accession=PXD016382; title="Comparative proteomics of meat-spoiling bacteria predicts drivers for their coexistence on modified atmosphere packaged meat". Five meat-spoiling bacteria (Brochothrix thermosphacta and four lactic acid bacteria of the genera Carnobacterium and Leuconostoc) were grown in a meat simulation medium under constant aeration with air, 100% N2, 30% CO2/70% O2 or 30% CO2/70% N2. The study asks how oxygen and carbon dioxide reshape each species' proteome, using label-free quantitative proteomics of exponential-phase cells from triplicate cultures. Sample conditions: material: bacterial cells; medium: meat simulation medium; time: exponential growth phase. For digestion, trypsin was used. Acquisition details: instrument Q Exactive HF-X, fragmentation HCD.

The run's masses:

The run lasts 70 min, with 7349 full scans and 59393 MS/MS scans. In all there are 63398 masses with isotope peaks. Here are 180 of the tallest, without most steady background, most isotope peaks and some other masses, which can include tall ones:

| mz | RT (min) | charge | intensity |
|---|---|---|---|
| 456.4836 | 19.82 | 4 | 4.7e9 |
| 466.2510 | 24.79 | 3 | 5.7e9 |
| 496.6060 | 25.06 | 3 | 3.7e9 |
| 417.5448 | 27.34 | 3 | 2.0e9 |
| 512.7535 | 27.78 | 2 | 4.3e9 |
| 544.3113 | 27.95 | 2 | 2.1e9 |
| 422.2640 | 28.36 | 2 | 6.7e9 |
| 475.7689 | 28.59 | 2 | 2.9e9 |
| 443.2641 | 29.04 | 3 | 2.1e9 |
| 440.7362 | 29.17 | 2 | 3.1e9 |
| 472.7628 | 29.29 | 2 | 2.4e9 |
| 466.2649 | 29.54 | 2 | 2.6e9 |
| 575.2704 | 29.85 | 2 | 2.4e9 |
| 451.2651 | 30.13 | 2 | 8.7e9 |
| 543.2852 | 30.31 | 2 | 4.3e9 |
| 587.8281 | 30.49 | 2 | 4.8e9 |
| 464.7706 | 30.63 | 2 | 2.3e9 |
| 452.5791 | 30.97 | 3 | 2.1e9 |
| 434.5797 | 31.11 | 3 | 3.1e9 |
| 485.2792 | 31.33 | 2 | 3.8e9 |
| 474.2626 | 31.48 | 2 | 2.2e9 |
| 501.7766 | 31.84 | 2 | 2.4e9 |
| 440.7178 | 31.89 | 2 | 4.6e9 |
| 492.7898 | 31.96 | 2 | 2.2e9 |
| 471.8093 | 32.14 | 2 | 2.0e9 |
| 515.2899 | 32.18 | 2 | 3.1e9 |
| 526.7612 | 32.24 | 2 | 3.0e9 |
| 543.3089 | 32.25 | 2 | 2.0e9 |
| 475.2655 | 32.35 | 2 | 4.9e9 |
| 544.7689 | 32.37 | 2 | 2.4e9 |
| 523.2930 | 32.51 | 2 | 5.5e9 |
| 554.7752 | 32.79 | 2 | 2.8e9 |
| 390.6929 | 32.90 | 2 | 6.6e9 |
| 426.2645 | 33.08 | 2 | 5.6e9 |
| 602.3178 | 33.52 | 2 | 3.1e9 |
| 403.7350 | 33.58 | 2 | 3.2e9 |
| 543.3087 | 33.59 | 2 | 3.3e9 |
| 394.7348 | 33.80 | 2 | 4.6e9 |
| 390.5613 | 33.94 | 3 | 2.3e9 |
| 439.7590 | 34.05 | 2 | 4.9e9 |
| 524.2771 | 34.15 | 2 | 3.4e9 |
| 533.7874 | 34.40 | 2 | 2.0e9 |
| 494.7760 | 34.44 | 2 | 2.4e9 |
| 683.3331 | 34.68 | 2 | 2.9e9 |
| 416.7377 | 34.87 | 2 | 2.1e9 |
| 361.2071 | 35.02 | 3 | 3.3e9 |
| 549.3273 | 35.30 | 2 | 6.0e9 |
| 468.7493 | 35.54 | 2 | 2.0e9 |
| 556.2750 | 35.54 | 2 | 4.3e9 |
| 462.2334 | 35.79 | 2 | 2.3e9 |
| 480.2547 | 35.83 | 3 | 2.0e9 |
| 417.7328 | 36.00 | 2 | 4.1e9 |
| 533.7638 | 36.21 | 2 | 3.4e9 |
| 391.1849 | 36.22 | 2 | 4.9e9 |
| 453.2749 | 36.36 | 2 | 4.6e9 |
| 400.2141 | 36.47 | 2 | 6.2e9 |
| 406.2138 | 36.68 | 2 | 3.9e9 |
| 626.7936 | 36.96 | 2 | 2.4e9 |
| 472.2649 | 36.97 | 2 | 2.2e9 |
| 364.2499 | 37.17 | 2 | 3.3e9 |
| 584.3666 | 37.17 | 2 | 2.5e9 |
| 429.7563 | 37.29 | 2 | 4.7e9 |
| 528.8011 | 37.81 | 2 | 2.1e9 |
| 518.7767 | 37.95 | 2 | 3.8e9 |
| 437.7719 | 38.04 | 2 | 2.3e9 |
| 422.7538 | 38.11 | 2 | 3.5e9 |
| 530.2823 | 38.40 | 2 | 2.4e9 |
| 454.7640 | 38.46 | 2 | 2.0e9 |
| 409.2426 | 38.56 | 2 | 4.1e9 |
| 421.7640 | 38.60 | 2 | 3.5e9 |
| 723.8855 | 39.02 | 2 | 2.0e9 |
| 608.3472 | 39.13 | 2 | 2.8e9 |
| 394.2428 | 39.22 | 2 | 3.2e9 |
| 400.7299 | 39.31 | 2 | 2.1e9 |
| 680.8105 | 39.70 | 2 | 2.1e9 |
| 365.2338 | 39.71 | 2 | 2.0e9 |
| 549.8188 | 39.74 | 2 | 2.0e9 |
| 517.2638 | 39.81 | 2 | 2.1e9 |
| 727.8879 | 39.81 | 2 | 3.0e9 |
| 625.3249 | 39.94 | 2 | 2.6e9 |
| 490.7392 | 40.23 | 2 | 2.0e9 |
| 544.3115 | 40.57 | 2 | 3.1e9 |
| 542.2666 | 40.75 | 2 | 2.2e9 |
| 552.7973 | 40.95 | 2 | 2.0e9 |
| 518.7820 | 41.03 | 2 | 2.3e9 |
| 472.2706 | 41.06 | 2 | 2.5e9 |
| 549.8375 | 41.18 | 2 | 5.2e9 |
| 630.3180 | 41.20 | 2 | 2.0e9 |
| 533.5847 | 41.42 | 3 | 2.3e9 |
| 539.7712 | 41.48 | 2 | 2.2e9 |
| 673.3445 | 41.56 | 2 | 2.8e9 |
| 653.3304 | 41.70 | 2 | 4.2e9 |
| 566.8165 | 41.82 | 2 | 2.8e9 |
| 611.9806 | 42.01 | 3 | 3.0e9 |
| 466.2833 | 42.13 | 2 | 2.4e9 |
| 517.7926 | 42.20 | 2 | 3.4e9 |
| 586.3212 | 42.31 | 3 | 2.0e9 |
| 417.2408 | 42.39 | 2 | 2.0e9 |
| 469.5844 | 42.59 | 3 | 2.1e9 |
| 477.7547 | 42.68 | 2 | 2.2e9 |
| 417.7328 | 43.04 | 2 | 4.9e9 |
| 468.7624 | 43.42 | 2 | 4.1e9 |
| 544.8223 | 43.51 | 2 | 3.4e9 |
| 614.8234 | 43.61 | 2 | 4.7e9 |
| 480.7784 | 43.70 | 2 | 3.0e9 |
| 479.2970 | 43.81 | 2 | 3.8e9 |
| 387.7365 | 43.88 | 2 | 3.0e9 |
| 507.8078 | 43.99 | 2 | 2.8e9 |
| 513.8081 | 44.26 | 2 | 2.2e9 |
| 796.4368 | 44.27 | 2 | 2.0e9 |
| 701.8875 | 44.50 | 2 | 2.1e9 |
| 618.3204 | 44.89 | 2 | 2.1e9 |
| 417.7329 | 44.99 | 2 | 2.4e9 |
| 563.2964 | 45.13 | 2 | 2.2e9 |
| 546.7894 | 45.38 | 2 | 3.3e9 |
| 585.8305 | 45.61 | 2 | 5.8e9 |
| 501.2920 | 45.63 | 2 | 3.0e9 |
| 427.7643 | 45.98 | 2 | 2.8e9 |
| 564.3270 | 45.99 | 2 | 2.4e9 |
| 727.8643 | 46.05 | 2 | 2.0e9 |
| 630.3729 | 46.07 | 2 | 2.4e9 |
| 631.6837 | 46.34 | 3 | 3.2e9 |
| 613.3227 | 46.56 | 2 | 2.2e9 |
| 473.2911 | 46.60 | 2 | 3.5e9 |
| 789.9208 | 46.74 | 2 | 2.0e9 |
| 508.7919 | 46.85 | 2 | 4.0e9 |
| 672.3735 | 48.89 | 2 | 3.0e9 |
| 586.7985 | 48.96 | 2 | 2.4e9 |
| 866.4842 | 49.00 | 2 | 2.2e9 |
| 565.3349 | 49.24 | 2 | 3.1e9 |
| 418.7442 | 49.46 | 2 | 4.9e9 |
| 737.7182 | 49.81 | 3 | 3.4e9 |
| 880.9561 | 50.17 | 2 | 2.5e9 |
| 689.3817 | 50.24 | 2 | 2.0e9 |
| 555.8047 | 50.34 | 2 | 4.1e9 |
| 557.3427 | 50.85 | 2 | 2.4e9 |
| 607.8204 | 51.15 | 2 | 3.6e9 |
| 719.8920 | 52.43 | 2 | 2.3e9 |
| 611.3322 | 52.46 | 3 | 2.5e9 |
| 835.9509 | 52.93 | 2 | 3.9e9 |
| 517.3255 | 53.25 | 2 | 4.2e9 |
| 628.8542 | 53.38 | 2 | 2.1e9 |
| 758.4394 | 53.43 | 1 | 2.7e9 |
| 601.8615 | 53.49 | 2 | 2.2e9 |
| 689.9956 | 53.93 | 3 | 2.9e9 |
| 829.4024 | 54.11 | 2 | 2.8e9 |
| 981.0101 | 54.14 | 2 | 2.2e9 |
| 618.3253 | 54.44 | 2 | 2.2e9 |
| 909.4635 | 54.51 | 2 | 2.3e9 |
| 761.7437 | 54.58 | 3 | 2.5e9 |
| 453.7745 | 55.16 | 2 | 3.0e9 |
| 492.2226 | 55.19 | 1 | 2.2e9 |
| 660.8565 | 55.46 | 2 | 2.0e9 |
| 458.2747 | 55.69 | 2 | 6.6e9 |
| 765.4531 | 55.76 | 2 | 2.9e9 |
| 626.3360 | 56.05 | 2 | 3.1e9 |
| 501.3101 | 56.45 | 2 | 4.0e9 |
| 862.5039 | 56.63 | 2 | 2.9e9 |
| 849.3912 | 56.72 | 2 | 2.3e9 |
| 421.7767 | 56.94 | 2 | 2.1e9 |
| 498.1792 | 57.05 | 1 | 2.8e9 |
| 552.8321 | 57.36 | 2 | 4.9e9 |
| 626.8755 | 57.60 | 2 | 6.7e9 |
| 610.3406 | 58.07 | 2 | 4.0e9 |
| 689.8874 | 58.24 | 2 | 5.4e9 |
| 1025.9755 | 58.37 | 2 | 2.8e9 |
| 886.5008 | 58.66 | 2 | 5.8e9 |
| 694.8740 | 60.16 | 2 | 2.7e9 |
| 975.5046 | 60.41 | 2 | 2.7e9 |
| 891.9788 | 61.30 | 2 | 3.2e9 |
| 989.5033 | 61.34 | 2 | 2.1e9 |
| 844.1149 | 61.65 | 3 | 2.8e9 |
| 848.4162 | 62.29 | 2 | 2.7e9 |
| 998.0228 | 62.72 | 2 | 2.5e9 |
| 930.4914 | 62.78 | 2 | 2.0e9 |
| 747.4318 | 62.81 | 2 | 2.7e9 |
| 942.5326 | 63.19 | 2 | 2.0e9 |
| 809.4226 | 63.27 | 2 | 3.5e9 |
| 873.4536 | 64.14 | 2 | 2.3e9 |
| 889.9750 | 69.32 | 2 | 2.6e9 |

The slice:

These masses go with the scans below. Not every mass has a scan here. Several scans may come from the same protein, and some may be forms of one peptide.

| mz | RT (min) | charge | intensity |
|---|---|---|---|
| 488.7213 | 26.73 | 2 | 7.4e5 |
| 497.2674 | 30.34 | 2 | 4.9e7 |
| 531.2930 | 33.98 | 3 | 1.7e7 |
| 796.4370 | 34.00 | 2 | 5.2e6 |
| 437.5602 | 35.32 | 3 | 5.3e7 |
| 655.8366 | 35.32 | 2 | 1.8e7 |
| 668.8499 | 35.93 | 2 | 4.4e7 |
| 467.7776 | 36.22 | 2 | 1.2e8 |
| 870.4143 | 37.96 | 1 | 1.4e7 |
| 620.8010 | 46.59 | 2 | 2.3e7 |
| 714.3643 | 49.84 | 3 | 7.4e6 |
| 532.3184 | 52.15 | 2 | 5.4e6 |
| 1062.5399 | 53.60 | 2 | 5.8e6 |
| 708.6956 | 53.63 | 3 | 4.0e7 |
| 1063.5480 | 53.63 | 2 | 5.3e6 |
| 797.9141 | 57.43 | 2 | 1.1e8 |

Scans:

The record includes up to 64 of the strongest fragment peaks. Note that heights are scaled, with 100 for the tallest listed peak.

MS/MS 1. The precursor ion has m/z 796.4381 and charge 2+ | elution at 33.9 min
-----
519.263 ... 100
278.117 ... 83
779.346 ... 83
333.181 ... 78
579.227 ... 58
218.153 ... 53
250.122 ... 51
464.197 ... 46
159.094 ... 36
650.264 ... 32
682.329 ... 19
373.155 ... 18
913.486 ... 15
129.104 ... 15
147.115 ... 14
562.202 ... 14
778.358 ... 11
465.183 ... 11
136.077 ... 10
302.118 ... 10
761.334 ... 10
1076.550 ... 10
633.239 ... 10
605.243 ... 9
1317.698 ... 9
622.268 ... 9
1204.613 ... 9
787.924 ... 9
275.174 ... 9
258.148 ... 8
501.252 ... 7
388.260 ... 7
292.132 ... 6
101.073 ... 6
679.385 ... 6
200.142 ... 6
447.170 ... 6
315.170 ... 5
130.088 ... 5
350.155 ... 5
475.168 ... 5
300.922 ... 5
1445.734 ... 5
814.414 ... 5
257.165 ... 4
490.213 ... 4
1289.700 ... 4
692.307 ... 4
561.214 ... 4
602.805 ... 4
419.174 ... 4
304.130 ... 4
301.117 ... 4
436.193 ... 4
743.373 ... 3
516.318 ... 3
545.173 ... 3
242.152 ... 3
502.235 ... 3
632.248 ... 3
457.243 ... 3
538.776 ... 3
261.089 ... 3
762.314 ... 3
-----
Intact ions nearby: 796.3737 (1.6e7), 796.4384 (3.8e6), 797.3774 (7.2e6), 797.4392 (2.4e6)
Fragment matches: 147.115 y(1) +K, 275.174 y(2) +Q, 388.260 y(3) +L, 516.318 y(4) +Q, 679.385 y(5) +Y, 743.373 b(6), 814.414 b(7) +A, 913.486 b(8) +V, 457.243 b(8)²⁺, 1076.550 b(9) +Y, 538.776 b(9)²⁺, 1204.613 b(10) +Q, 602.805 b(10)²⁺, 1317.698 b(11) +L, 1445.734 b(12) +Q, 129.104 y(1)-H2O, 130.088 y(1)-NH3, 257.165 y(2)-H2O, 258.148 y(2)-NH3, 1289.700 a(11), 787.924 prec-NH3²⁺, 101.073 imm(Q), 136.077 imm(Y)
Hits:
1. VRETQEAVYQLQK (0.90)
Source protein: Galactokinase (galK, A0ABM9V9T6)

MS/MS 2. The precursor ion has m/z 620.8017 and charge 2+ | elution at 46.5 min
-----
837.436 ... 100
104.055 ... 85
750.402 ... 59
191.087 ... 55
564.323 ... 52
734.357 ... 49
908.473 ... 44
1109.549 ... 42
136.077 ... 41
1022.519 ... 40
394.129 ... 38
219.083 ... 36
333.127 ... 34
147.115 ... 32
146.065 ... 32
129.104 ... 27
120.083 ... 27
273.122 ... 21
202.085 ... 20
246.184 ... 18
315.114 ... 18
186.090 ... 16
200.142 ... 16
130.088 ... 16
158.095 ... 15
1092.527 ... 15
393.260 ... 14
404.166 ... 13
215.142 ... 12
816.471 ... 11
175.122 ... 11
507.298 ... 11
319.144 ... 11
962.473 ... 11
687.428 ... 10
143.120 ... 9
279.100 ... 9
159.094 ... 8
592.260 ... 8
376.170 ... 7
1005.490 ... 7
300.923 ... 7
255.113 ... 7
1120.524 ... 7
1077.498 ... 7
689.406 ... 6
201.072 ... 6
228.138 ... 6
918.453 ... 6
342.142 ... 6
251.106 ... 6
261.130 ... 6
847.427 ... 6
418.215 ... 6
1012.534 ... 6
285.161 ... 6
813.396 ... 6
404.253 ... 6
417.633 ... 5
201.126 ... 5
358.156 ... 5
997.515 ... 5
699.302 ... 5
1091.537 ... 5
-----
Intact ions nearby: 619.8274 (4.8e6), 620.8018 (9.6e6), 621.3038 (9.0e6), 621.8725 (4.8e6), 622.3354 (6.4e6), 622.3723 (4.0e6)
Fragment matches: 147.115 y(1) +K, 246.184 y(2) +V, 507.298 y(4) +NF, 564.323 y(5) +G, 750.402 y(6) +W, 837.436 y(7) +S, 908.473 y(8) +A, 1022.519 y(9) +N, 1109.549 y(10) +S, 219.083 b(2) +MS, 333.127 b(3) +N, 404.166 b(4) +A, 129.104 y(1)-H2O, 130.088 y(1)-NH3, 1005.490 y(9)-NH3, 1091.537 y(10)-H2O, 1092.527 y(10)-NH3, 201.072 b(2)-H2O, 315.114 b(3)-H2O, 191.087 a(2), 376.170 a(4), 158.095 internal NA-CO, 186.090 internal NA, 202.085 internal SN, 255.113 internal SNA-H2O, 273.122 internal SNA, 319.144 internal GNF, 358.156 internal WGN, 418.215 internal GNFV, 104.055 imm(M), 120.083 imm(F), 159.094 imm(W)
Hits:
1. MSNASWGNFVK (0.99)
Source protein: Galactokinase (galK, A0ABM9V9T6)
Probable second peptide in the scan: YDDLPEDAFR/2 at m/z 620.79, with 175.122 y(1), 279.100 b(2), 394.129 b(3), 734.357 y(6), 962.473 y(8), 1077.498 y(9)

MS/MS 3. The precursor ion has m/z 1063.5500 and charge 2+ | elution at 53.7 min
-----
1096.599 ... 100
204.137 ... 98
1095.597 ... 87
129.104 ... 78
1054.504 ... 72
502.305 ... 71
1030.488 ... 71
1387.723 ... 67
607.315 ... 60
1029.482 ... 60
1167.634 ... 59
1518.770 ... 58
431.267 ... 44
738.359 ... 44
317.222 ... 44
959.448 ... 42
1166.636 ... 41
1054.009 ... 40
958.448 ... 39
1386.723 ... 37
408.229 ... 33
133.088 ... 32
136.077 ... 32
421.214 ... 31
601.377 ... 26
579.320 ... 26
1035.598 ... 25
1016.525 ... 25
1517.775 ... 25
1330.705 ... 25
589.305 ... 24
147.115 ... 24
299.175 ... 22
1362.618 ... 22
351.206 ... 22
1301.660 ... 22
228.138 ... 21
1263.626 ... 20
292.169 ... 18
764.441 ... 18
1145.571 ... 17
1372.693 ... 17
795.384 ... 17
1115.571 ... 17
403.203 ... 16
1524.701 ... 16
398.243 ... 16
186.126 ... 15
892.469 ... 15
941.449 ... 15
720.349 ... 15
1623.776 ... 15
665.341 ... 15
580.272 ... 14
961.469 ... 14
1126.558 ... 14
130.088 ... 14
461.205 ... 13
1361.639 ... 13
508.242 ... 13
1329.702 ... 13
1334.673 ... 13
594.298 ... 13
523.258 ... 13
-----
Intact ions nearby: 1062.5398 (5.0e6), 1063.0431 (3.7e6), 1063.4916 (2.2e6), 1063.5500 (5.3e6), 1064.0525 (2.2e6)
Fragment matches: 147.115 y(1) +K, 204.137 y(2) +G, 317.222 y(3) +I, 431.267 y(4) +N, 502.305 y(5) +A, 601.377 y(6) +V, 764.441 y(7) +Y, 1095.597 y(10) +PSF, 1166.636 y(11) +A, 1329.702 y(12) +Y, 1386.723 y(13) +G, 1517.775 y(14) +M, 292.169 b(2) +KY, 421.214 b(3) +E, 508.242 b(4) +S, 607.315 b(5) +V, 738.359 b(6) +M, 795.384 b(7) +G, 958.448 b(8) +Y, 1029.482 b(9) +A, 129.104 y(1)-H2O, 130.088 y(1)-NH3, 186.126 y(2)-H2O, 403.203 b(3)-H2O, 589.305 b(5)-H2O, 720.349 b(6)-H2O, 579.320 a(5), 228.138 internal NI, 299.175 internal ANI, 398.243 internal VANI, 594.298 internal PSFYV, 665.341 internal PSFYVA, 136.077 imm(Y), 959.448 b(8) M+1, 1030.488 b(9) M+1, 1096.599 y(10) M+1, 1167.634 y(11) M+1, 1330.705 y(12) M+1, 1387.723 y(13) M+1, 1518.770 y(14) M+1
Hits:
1. KYESVMGYAPSFYVANIGK at M+2 (0.99)
Source protein: Galactokinase (galK, A0ABM9V9T6)

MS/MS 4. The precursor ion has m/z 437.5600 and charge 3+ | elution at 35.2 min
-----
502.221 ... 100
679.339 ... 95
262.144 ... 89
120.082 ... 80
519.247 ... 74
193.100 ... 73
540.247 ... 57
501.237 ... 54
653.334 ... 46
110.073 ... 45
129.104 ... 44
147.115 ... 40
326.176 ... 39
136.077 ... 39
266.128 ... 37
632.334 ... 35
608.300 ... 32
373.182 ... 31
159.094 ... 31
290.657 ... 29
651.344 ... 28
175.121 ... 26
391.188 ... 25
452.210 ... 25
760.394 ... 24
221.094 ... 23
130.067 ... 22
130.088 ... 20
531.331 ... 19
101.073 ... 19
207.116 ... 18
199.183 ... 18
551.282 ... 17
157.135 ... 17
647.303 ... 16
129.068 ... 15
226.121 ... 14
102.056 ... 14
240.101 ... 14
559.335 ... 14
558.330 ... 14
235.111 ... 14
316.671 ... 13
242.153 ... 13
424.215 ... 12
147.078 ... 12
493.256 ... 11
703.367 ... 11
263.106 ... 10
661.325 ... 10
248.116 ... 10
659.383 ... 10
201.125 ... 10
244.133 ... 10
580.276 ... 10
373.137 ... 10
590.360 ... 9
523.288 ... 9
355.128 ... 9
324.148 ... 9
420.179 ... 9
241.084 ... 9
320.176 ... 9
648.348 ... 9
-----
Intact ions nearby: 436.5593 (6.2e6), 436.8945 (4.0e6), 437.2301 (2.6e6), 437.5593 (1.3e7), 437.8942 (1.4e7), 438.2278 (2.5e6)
Fragment matches: 147.115 y(1) +K, 262.144 y(2) +D, 391.188 y(3) +E, 519.247 y(4) +Q, 632.334 y(5) +I, 316.671 y(5)²⁺, 703.367 y(6) +A, 760.394 y(7) +G, 129.068 b(2) +GA, 266.128 b(3) +H, 452.210 b(4) +W, 551.282 b(5) +V, 608.300 b(6) +G, 679.339 b(7) +A, 129.104 y(1)-H2O, 130.088 y(1)-NH3, 244.133 y(2)-H2O, 501.237 y(4)-H2O, 502.221 y(4)-NH3, 248.116 b(3)-H2O, 661.325 b(7)-H2O, 101.073 a(2), 424.215 a(4), 523.288 a(5), 651.344 a(7), 242.153 internal IQ, 324.148 internal HW, 102.056 imm(E), 110.073 imm(H), 159.094 imm(W)
Hits:
1. GAHWVGAIQEDK (0.99)
Source protein: Galactokinase (galK, A0ABM9V9T6)

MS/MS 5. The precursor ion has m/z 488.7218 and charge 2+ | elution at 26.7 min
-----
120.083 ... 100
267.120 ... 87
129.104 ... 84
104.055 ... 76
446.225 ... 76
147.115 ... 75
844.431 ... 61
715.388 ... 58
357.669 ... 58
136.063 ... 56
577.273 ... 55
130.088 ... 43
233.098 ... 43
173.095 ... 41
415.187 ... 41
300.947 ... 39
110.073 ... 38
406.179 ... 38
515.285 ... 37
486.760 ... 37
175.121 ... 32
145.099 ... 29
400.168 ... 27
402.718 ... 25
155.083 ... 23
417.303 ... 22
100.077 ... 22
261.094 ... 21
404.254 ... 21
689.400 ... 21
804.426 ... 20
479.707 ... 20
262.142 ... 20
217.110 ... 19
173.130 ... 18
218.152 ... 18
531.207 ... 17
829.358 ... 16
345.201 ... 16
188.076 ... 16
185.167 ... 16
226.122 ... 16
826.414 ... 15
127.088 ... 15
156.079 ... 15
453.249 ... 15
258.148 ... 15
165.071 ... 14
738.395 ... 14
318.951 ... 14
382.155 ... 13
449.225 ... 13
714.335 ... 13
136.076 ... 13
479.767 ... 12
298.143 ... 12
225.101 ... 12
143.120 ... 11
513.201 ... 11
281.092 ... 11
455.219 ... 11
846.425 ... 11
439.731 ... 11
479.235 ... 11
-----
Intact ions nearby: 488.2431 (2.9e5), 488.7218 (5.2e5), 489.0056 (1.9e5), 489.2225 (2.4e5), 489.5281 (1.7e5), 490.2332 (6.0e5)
Fragment matches: 147.115 y(1) +K, 262.142 y(2) +D, 446.225 y(4) +PS, 577.273 y(5) +M, 714.335 y(6) +H, 357.669 y(6)²⁺, 829.358 y(7) +N[+0.9840], 415.187 y(7)²⁺, 400.168 b(3) +FN[+0.9840]H, 531.207 b(4) +M, 129.104 y(1)-H2O, 130.088 y(1)-NH3, 406.179 y(7)-H2O²⁺, 382.155 b(3)-H2O, 513.201 b(4)-H2O, 479.707 prec-H2O²⁺, 104.055 imm(M), 110.073 imm(H), 120.083 imm(F)
Hits:
1. FN[+0.9840]HMPSDK (0.99)
Source protein: Galactokinase (galK, A0ABM9V9T6)

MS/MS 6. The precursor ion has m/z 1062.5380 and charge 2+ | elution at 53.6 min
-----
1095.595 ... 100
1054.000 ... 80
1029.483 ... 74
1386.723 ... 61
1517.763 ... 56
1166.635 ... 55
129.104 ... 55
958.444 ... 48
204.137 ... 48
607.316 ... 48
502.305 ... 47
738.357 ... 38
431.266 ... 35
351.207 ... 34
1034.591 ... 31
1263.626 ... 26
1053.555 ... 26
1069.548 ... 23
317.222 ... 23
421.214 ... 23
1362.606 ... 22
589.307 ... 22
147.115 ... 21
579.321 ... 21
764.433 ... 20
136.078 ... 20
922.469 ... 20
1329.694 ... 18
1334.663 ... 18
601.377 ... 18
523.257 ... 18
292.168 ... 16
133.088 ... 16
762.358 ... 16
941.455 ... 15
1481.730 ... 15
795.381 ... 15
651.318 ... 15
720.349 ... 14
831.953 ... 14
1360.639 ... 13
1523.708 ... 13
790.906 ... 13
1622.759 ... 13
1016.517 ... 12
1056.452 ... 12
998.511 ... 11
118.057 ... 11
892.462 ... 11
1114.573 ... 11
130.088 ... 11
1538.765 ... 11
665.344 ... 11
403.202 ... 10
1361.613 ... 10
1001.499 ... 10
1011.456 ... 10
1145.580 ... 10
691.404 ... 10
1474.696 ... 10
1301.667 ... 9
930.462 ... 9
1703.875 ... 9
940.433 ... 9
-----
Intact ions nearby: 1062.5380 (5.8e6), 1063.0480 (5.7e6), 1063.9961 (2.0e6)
Fragment matches: 147.115 y(1) +K, 204.137 y(2) +G, 317.222 y(3) +I, 431.266 y(4) +N, 502.305 y(5) +A, 601.377 y(6) +V, 764.433 y(7) +Y, 1095.595 y(10) +PSF, 1166.635 y(11) +A, 1329.694 y(12) +Y, 1386.723 y(13) +G, 1517.763 y(14) +M, 1703.875 y(16) +SV, 292.168 b(2) +KY, 421.214 b(3) +E, 607.316 b(5) +SV, 738.357 b(6) +M, 795.381 b(7) +G, 958.444 b(8) +Y, 1029.483 b(9) +A, 1360.639 b(12) +PSF, 1523.708 b(13) +Y, 762.358 b(13)²⁺, 129.104 y(1)-H2O, 130.088 y(1)-NH3, 403.202 b(3)-H2O, 589.307 b(5)-H2O, 720.349 b(6)-H2O, 940.433 b(8)-H2O, 579.321 a(5), 136.078 imm(Y)
Hits:
1. KYESVMGYAPSFYVANIGK (0.99)
Source protein: Galactokinase (galK, A0ABM9V9T6)

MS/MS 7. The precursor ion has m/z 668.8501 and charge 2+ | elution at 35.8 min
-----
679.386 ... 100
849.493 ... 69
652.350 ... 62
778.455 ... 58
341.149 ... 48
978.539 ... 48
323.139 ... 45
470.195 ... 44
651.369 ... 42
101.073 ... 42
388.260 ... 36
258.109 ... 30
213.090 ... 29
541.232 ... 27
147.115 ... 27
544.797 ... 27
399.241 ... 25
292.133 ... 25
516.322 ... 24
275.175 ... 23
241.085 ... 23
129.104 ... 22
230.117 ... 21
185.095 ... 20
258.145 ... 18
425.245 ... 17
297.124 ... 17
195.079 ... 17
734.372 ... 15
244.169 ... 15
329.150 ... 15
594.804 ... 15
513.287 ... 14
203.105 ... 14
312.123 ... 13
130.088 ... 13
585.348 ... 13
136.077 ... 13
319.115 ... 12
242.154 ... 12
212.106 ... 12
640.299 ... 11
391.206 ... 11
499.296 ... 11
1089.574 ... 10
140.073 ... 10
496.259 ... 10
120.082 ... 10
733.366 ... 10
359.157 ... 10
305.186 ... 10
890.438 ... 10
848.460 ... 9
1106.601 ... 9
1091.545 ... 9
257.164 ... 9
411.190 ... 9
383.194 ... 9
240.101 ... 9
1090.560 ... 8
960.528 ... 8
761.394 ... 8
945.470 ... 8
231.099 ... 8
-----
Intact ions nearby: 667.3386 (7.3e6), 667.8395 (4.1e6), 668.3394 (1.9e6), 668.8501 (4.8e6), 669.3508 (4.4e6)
Relative to scan 1, this peptide measures about 255.18 Da lighter. Recurring here: that scan's y(1), y(2), y(3), y(4) and y(5).
Fragment matches: 147.115 y(1) +K, 275.175 y(2) +Q, 388.260 y(3) +L, 516.322 y(4) +Q, 679.386 y(5) +Y, 778.455 y(6) +V, 849.493 y(7) +A, 978.539 y(8) +E, 1106.601 y(9) +Q, 231.099 b(2) +ET, 359.157 b(3) +Q, 129.104 y(1)-H2O, 130.088 y(1)-NH3, 257.164 y(2)-H2O, 258.145 y(2)-NH3, 499.296 y(4)-NH3, 960.528 y(8)-H2O, 1089.574 y(9)-NH3, 544.797 y(9)-H2O²⁺, 213.090 b(2)-H2O, 341.149 b(3)-H2O, 470.195 b(4)-H2O, 541.232 b(5)-H2O, 640.299 b(6)-H2O, 203.105 a(2), 212.106 internal TQ-H2O, 230.117 internal TQ, 242.154 internal QL, 292.133 internal YQ, 329.150 internal QEA, 391.206 internal VYQ, 101.073 imm(Q), 136.077 imm(Y)
Hits:
1. ETQEAVYQLQK (0.99)
Source protein: Galactokinase (galK, A0ABM9V9T6)

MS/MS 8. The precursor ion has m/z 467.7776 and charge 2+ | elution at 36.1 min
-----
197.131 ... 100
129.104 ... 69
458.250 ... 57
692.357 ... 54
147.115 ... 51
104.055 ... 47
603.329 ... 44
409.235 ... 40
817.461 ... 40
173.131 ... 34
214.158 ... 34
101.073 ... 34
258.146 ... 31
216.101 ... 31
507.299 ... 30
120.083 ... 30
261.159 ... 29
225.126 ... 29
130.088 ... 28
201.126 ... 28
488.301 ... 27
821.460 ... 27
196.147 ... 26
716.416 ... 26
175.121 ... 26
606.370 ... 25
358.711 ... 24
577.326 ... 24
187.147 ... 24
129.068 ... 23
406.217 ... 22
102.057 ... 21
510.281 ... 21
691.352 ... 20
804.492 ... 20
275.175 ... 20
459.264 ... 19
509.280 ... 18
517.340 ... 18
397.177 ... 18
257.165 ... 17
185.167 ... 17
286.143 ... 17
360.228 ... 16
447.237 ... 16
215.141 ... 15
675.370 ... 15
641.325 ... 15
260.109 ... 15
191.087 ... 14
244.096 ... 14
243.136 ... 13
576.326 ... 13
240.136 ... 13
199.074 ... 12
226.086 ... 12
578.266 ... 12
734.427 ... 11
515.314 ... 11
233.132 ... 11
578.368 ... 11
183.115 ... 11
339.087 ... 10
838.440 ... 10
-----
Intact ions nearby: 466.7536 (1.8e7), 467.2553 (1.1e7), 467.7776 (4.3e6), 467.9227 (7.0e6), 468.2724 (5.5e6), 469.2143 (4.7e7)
Fragment matches: 147.115 y(1) +K, 261.159 y(2) +N, 360.228 y(3) +V, 507.299 y(4) +F, 606.370 y(5) +V, 734.427 y(6) +Q, 821.460 y(7) +S, 201.126 b(2) +LS, 129.104 y(1)-H2O, 130.088 y(1)-NH3, 183.115 b(2)-H2O, 173.131 a(2), 459.264 prec-NH3²⁺, 101.073 imm(Q), 120.083 imm(F)
Hits:
1. LSQVFVNK (0.99)
Source protein: Galactokinase (galK, A0ABM9V9T6)
Probable second peptide in the scan: NEELVTLDGQKR/3 at m/z 467.92, with 175.121 y(1), 244.096 b(2), 488.301 y(4), 603.329 y(5), 716.416 y(6), 817.461 y(7)

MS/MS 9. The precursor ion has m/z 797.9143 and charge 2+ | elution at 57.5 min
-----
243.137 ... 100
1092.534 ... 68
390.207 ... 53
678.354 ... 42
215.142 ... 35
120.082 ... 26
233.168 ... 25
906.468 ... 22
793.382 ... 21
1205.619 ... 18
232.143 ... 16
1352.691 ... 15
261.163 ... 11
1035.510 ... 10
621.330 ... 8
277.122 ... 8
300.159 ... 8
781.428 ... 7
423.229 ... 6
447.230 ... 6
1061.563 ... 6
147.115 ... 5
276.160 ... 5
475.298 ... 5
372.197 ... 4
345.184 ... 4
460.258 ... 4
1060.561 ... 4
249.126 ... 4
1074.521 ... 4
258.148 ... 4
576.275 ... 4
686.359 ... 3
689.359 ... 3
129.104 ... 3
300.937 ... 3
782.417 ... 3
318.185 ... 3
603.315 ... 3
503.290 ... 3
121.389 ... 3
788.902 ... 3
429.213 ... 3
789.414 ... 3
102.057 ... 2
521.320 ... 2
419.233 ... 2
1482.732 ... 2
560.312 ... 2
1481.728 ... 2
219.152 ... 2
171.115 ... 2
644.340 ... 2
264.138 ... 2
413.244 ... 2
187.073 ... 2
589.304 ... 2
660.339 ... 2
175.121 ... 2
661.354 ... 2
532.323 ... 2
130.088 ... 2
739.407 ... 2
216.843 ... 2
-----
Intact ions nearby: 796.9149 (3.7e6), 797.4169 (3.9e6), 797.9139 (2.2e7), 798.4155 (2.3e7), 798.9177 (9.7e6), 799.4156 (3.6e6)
Fragment matches: 147.115 y(1) +K, 276.160 y(2) +E, 423.229 y(3) +F, 621.330 y(5) +PT, 678.354 y(6) +G, 793.382 y(7) +D, 906.468 y(8) +L, 1035.510 y(9) +E, 1092.534 y(10) +G, 1205.619 y(11) +L, 603.315 y(11)²⁺, 1352.691 y(12) +F, 1481.728 y(13) +E, 243.137 b(2) +IE, 390.207 b(3) +F, 503.290 b(4) +L, 560.312 b(5) +G, 689.359 b(6) +E, 129.104 y(1)-H2O, 130.088 y(1)-NH3, 258.148 y(2)-H2O, 660.339 y(6)-H2O, 1074.521 y(10)-H2O, 372.197 b(3)-H2O, 215.142 a(2), 475.298 a(4), 532.323 a(5), 788.902 prec-H2O²⁺, 171.115 internal LG, 187.073 internal GE, 233.168 internal FL-CO, 249.126 internal TF, 261.163 internal FL, 277.122 internal EF, 300.159 internal LGE, 318.185 internal FLG, 413.244 internal LGEL, 447.230 internal EFLG, 102.057 imm(E), 120.082 imm(F), 1482.732 y(13) M+1
Hits:
1. IEFLGELDGPTFEK (0.99)
Source protein: Galactokinase (galK, A0ABM9V9T6)

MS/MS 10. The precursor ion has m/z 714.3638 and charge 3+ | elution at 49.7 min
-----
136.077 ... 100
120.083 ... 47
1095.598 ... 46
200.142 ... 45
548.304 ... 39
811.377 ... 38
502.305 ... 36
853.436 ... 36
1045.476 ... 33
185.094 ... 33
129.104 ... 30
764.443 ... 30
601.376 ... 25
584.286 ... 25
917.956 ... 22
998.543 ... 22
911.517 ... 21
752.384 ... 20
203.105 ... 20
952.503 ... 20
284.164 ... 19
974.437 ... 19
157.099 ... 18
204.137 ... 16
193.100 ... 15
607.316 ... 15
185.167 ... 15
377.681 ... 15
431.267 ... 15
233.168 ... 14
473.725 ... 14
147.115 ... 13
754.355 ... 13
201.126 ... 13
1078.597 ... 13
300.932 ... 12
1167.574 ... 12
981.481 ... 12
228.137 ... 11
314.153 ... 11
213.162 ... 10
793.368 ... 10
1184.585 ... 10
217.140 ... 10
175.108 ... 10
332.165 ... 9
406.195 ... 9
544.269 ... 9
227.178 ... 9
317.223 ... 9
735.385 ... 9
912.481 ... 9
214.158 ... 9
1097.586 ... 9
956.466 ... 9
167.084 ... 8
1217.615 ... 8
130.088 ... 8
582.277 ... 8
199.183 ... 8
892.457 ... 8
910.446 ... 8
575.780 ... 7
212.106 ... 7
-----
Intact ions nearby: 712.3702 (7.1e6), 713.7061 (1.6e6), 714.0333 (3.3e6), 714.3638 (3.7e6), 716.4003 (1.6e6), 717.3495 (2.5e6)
Fragment matches: 147.115 y(1) +K, 204.137 y(2) +G, 317.223 y(3) +I, 431.267 y(4) +N, 502.305 y(5) +A, 601.376 y(6) +V, 764.443 y(7) +Y, 911.517 y(8) +F, 998.543 y(9) +S, 1095.598 y(10) +P, 548.304 y(10)²⁺, 607.316 b(5), 754.355 b(6) +M[+15.9949], 377.681 b(6)²⁺, 811.377 b(7) +G, 406.195 b(7)²⁺, 974.437 b(8) +Y, 1045.476 b(9) +A, 129.104 y(1)-H2O, 130.088 y(1)-NH3, 793.368 b(7)-H2O, 910.446 b(8)-CH4SO, 981.481 b(9)-CH4SO, 157.099 internal PS-CO, 167.084 internal PS-H2O, 185.094 internal PS, 200.142 internal NI-CO, 228.137 internal NI, 332.165 internal YAP, 120.083 imm(F), 136.077 imm(Y)
Hits:
1. KYESVM[+15.9949]GYAPSFYVANIGK at M+1 (0.99)
Source protein: Galactokinase (galK, A0ABM9V9T6)

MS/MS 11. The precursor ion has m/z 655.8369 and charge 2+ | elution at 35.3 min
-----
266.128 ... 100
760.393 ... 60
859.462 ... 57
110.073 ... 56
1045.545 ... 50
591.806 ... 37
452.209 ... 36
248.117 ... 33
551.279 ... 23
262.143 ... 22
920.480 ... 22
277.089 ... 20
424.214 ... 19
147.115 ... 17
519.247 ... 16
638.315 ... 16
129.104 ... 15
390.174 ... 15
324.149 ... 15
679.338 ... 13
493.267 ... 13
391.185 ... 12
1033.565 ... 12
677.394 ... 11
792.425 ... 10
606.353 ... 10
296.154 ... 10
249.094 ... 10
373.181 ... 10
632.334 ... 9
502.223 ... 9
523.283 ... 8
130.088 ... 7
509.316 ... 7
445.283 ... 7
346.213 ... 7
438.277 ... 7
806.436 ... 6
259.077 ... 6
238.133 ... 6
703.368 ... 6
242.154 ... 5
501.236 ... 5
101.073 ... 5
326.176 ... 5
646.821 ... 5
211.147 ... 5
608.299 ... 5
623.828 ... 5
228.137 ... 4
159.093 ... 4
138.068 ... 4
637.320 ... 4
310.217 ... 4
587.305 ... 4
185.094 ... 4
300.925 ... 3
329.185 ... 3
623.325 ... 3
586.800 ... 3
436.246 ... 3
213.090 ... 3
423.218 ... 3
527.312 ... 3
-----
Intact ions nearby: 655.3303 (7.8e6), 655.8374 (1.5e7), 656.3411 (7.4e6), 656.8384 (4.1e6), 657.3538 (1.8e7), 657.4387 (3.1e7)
Same neutral mass as scan 4, in a different charge state and at about the same time. The peaks in common include that scan's b(7), y(1), y(2), y(3), y(4), y(5), y(6) and y(7).
Fragment matches: 147.115 y(1) +K, 262.143 y(2) +D, 391.185 y(3) +E, 519.247 y(4) +Q, 632.334 y(5) +I, 703.368 y(6) +A, 760.393 y(7) +G, 859.462 y(8) +V, 1045.545 y(9) +W, 591.806 y(10)²⁺ +H, 266.128 b(3) +GAH, 452.209 b(4) +W, 551.279 b(5) +V, 608.299 b(6) +G, 679.338 b(7) +A, 792.425 b(8) +I, 920.480 b(9) +Q, 129.104 y(1)-H2O, 130.088 y(1)-NH3, 373.181 y(3)-H2O, 501.236 y(4)-H2O, 502.223 y(4)-NH3, 248.117 b(3)-H2O, 101.073 a(2), 238.133 a(3), 424.214 a(4), 523.283 a(5), 228.137 internal VGA, 242.154 internal IQ, 296.154 internal HW-CO, 324.149 internal HW, 423.218 internal HWV, 110.073 imm(H), 159.093 imm(W)
Hits:
1. GAHWVGAIQEDK (0.99)
Source protein: Galactokinase (galK, A0ABM9V9T6)
Probable second peptide in the scan: M[+15.9949]ELNEALGSTTK/2 at m/z 655.33, with 277.089 b(2), 390.174 b(3), 436.246 y(4), 493.267 y(5), 606.353 y(6), 677.394 y(7), 806.436 y(8), 1033.565 y(10)

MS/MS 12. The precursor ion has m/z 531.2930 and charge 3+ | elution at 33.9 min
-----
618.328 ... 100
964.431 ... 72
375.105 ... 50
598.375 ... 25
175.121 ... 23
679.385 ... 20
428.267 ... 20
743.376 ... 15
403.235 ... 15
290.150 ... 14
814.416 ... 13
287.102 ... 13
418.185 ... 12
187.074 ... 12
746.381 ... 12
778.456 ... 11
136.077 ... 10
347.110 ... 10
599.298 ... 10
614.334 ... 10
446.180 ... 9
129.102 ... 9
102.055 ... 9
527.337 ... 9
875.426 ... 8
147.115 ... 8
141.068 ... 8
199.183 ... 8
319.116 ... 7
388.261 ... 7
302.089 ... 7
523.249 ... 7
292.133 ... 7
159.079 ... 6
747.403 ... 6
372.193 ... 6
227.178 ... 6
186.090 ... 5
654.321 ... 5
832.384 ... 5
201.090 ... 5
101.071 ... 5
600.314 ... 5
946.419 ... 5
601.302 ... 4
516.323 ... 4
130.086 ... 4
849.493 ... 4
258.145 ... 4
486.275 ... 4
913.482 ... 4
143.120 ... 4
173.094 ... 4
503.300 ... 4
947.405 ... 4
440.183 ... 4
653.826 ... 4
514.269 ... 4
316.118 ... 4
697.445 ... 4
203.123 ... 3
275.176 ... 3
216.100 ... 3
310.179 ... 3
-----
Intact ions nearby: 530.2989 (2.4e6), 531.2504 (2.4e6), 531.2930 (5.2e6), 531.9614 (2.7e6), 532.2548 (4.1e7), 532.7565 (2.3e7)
Same neutral mass as scan 1, at another charge and at about the same time. Recurring here: that scan's b(6), b(7), b(8), y(1), y(2), y(3), y(4) and y(5).
Fragment matches: 147.115 y(1) +K, 275.176 y(2) +Q, 388.261 y(3) +L, 516.323 y(4) +Q, 679.385 y(5) +Y, 778.456 y(6) +V, 849.493 y(7) +A, 486.275 b(4), 614.334 b(5) +Q, 743.376 b(6) +E, 372.193 b(6)²⁺, 814.416 b(7) +A, 913.482 b(8) +V, 129.102 y(1)-H2O, 130.086 y(1)-NH3, 258.145 y(2)-NH3, 101.071 imm(Q), 102.055 imm(E), 136.077 imm(Y)
Hits:
1. VRETQEAVYQLQK (0.99)
Source protein: Galactokinase (galK, A0ABM9V9T6)

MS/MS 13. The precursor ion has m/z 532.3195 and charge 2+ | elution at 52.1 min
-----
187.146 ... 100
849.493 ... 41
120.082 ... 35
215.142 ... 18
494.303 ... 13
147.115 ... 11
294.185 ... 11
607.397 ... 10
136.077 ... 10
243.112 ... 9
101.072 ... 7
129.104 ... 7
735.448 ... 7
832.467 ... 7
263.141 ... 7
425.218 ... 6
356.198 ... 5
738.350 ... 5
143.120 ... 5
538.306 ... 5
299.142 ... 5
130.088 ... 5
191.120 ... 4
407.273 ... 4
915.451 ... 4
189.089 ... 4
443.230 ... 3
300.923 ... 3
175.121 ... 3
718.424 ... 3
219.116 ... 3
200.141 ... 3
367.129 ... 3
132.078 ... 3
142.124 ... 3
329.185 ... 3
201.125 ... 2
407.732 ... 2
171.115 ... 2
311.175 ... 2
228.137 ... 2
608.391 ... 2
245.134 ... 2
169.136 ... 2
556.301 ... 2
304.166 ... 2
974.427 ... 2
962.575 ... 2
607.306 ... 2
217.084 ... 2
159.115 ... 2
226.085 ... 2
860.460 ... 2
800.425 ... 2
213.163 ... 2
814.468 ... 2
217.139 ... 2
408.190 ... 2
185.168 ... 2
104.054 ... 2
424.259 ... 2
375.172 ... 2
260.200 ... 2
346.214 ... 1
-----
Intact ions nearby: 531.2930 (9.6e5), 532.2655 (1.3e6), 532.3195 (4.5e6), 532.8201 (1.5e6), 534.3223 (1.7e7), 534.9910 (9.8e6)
Fragment matches: 147.115 y(1) +K, 294.185 y(2) +F, 407.273 y(3) +I, 494.303 y(4) +S, 735.448 y(6) +QL, 849.493 y(7) +N, 962.575 y(8) +L, 215.142 b(2) +TL, 329.185 b(3) +N, 129.104 y(1)-H2O, 130.088 y(1)-NH3, 718.424 y(6)-NH3, 832.467 y(7)-NH3, 311.175 b(3)-H2O, 187.146 a(2), 200.141 internal LN-CO, 201.125 internal LS, 228.137 internal LN, 243.112 internal NQ, 356.198 internal LNQ, 443.230 internal NQLS, 101.072 imm(Q), 120.082 imm(F)
Hits:
1. TLNQLSIFK (0.99)
Source protein: ABC transporter permease subunit (KIJ12_01415, A0A9Q3SXD1)

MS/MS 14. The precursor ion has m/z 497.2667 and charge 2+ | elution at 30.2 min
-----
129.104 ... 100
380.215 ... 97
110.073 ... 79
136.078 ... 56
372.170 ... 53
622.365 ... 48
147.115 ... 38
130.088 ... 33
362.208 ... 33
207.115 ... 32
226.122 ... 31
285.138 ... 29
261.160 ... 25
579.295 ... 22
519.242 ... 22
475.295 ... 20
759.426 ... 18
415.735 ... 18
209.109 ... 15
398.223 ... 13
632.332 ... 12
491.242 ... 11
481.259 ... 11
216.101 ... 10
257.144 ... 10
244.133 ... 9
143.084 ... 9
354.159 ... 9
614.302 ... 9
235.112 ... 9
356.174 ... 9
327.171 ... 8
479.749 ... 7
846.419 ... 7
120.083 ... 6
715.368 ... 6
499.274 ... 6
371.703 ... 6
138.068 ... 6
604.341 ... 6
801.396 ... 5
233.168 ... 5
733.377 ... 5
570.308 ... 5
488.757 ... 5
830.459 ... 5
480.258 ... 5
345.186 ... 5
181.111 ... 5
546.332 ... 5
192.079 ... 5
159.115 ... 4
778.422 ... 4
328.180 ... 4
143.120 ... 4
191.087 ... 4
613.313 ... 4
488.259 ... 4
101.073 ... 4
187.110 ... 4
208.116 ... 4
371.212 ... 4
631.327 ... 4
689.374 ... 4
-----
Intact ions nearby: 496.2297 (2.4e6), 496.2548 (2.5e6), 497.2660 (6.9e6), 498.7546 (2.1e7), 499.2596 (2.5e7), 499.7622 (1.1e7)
Fragment matches: 147.115 y(1) +K, 261.160 y(2) +N, 362.208 y(3) +T, 475.295 y(4) +I, 622.365 y(5) +F, 759.426 y(6) +H, 380.215 y(6)²⁺, 830.459 y(7) +A, 415.735 y(7)²⁺, 235.112 b(2) +YA, 372.170 b(3) +H, 519.242 b(4) +F, 632.332 b(5) +I, 733.377 b(6) +T, 129.104 y(1)-H2O, 130.088 y(1)-NH3, 244.133 y(2)-NH3, 371.212 y(6)-H2O²⁺, 371.703 y(6)-NH3²⁺, 354.159 b(3)-H2O, 715.368 b(6)-H2O, 207.115 a(2), 488.259 prec-H2O²⁺, 488.757 prec-NH3²⁺, 216.101 internal TN, 257.144 internal HF-CO, 285.138 internal HF, 356.174 internal AHF, 398.223 internal HFI, 499.274 internal HFIT, 110.073 imm(H), 120.083 imm(F), 136.078 imm(Y), 208.116 a(2) M+1
Hits:
1. YAHFITNK (0.99)
Source protein: Galactokinase (galK, A0ABM9V9T6)

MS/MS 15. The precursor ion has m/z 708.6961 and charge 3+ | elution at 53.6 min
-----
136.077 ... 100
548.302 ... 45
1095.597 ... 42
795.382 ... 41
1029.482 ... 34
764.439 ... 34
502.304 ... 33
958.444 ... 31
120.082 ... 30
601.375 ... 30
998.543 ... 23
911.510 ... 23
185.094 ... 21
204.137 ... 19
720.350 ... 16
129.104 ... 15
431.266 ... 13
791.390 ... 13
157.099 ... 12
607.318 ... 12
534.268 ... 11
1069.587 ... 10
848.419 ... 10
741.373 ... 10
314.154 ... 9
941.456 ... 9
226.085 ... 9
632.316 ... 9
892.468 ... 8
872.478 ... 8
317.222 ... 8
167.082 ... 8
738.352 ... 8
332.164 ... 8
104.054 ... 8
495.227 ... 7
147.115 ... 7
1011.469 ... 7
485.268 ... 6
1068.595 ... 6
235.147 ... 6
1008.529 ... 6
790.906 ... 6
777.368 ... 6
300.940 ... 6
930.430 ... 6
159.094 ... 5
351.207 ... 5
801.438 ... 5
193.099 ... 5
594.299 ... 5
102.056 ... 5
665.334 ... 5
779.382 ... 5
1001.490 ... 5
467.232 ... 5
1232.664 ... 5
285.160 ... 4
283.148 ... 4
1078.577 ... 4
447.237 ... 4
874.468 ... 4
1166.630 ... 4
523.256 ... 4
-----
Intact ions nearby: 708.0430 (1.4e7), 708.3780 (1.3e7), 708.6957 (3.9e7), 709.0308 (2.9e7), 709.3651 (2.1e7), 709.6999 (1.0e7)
The same neutral mass as scan 6, at another charge and at about the same time. The peaks in common include that scan's y(2), y(3), y(4), y(5), y(6), y(7), y(10) and y(11).
Fragment matches: 147.115 y(1) +K, 204.137 y(2) +G, 317.222 y(3) +I, 431.266 y(4) +N, 502.304 y(5) +A, 601.375 y(6) +V, 764.439 y(7) +Y, 911.510 y(8) +F, 998.543 y(9) +S, 1095.597 y(10) +P, 548.302 y(10)²⁺, 1166.630 y(11) +A, 607.318 b(5), 738.352 b(6) +M, 795.382 b(7) +G, 958.444 b(8) +Y, 1029.482 b(9) +A, 129.104 y(1)-H2O, 1078.577 y(10)-NH3, 720.350 b(6)-H2O, 777.368 b(7)-H2O, 1011.469 b(9)-H2O, 1001.490 a(9), 157.099 internal PS-CO, 167.082 internal PS-H2O, 185.094 internal PS, 285.160 internal VAN, 332.164 internal YAP, 495.227 internal PSFY, 594.299 internal PSFYV, 665.334 internal PSFYVA, 102.056 imm(E), 104.054 imm(M), 120.082 imm(F), 136.077 imm(Y)
Hits:
1. KYESVMGYAPSFYVANIGK (0.99)
Source protein: Galactokinase (galK, A0ABM9V9T6)

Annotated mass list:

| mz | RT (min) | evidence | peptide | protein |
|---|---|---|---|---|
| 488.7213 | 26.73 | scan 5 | FN[+0.9840]HMPSDK | galK |
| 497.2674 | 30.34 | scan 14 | YAHFITNK | galK |
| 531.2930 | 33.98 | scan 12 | VRETQEAVYQLQK | galK |
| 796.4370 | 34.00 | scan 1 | VRETQEAVYQLQK | galK |
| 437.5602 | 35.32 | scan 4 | GAHWVGAIQEDK | galK |
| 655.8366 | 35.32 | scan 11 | GAHWVGAIQEDK | galK |
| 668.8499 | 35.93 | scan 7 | ETQEAVYQLQK | galK |
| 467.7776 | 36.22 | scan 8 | LSQVFVNK | galK |
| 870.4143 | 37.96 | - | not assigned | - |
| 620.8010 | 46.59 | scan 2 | MSNASWGNFVK | galK |
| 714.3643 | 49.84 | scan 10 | KYESVM[+15.9949]GYAPSFYVANIGK at M+1 | galK |
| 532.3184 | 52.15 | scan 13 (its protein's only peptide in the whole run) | TLNQLSIFK | ABC transporter permease subunit (A0A9Q3SXD1) (rests on one peptide) |
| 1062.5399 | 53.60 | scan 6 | KYESVMGYAPSFYVANIGK | galK |
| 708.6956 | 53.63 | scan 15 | KYESVMGYAPSFYVANIGK | galK |
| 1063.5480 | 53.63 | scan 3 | KYESVMGYAPSFYVANIGK at M+2 | galK |
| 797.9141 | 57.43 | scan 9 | IEFLGELDGPTFEK | galK |

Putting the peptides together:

- Scans 1, 2, 3, 4, 5, 6, 7, 8, 9, 10, 11, 12, 14 and 15: 9 peptides of Galactokinase (galK, A0ABM9V9T6). These scans cover residues 8-23, 88-98, 230-242, 246-267 and 366-396 of its 396 residues.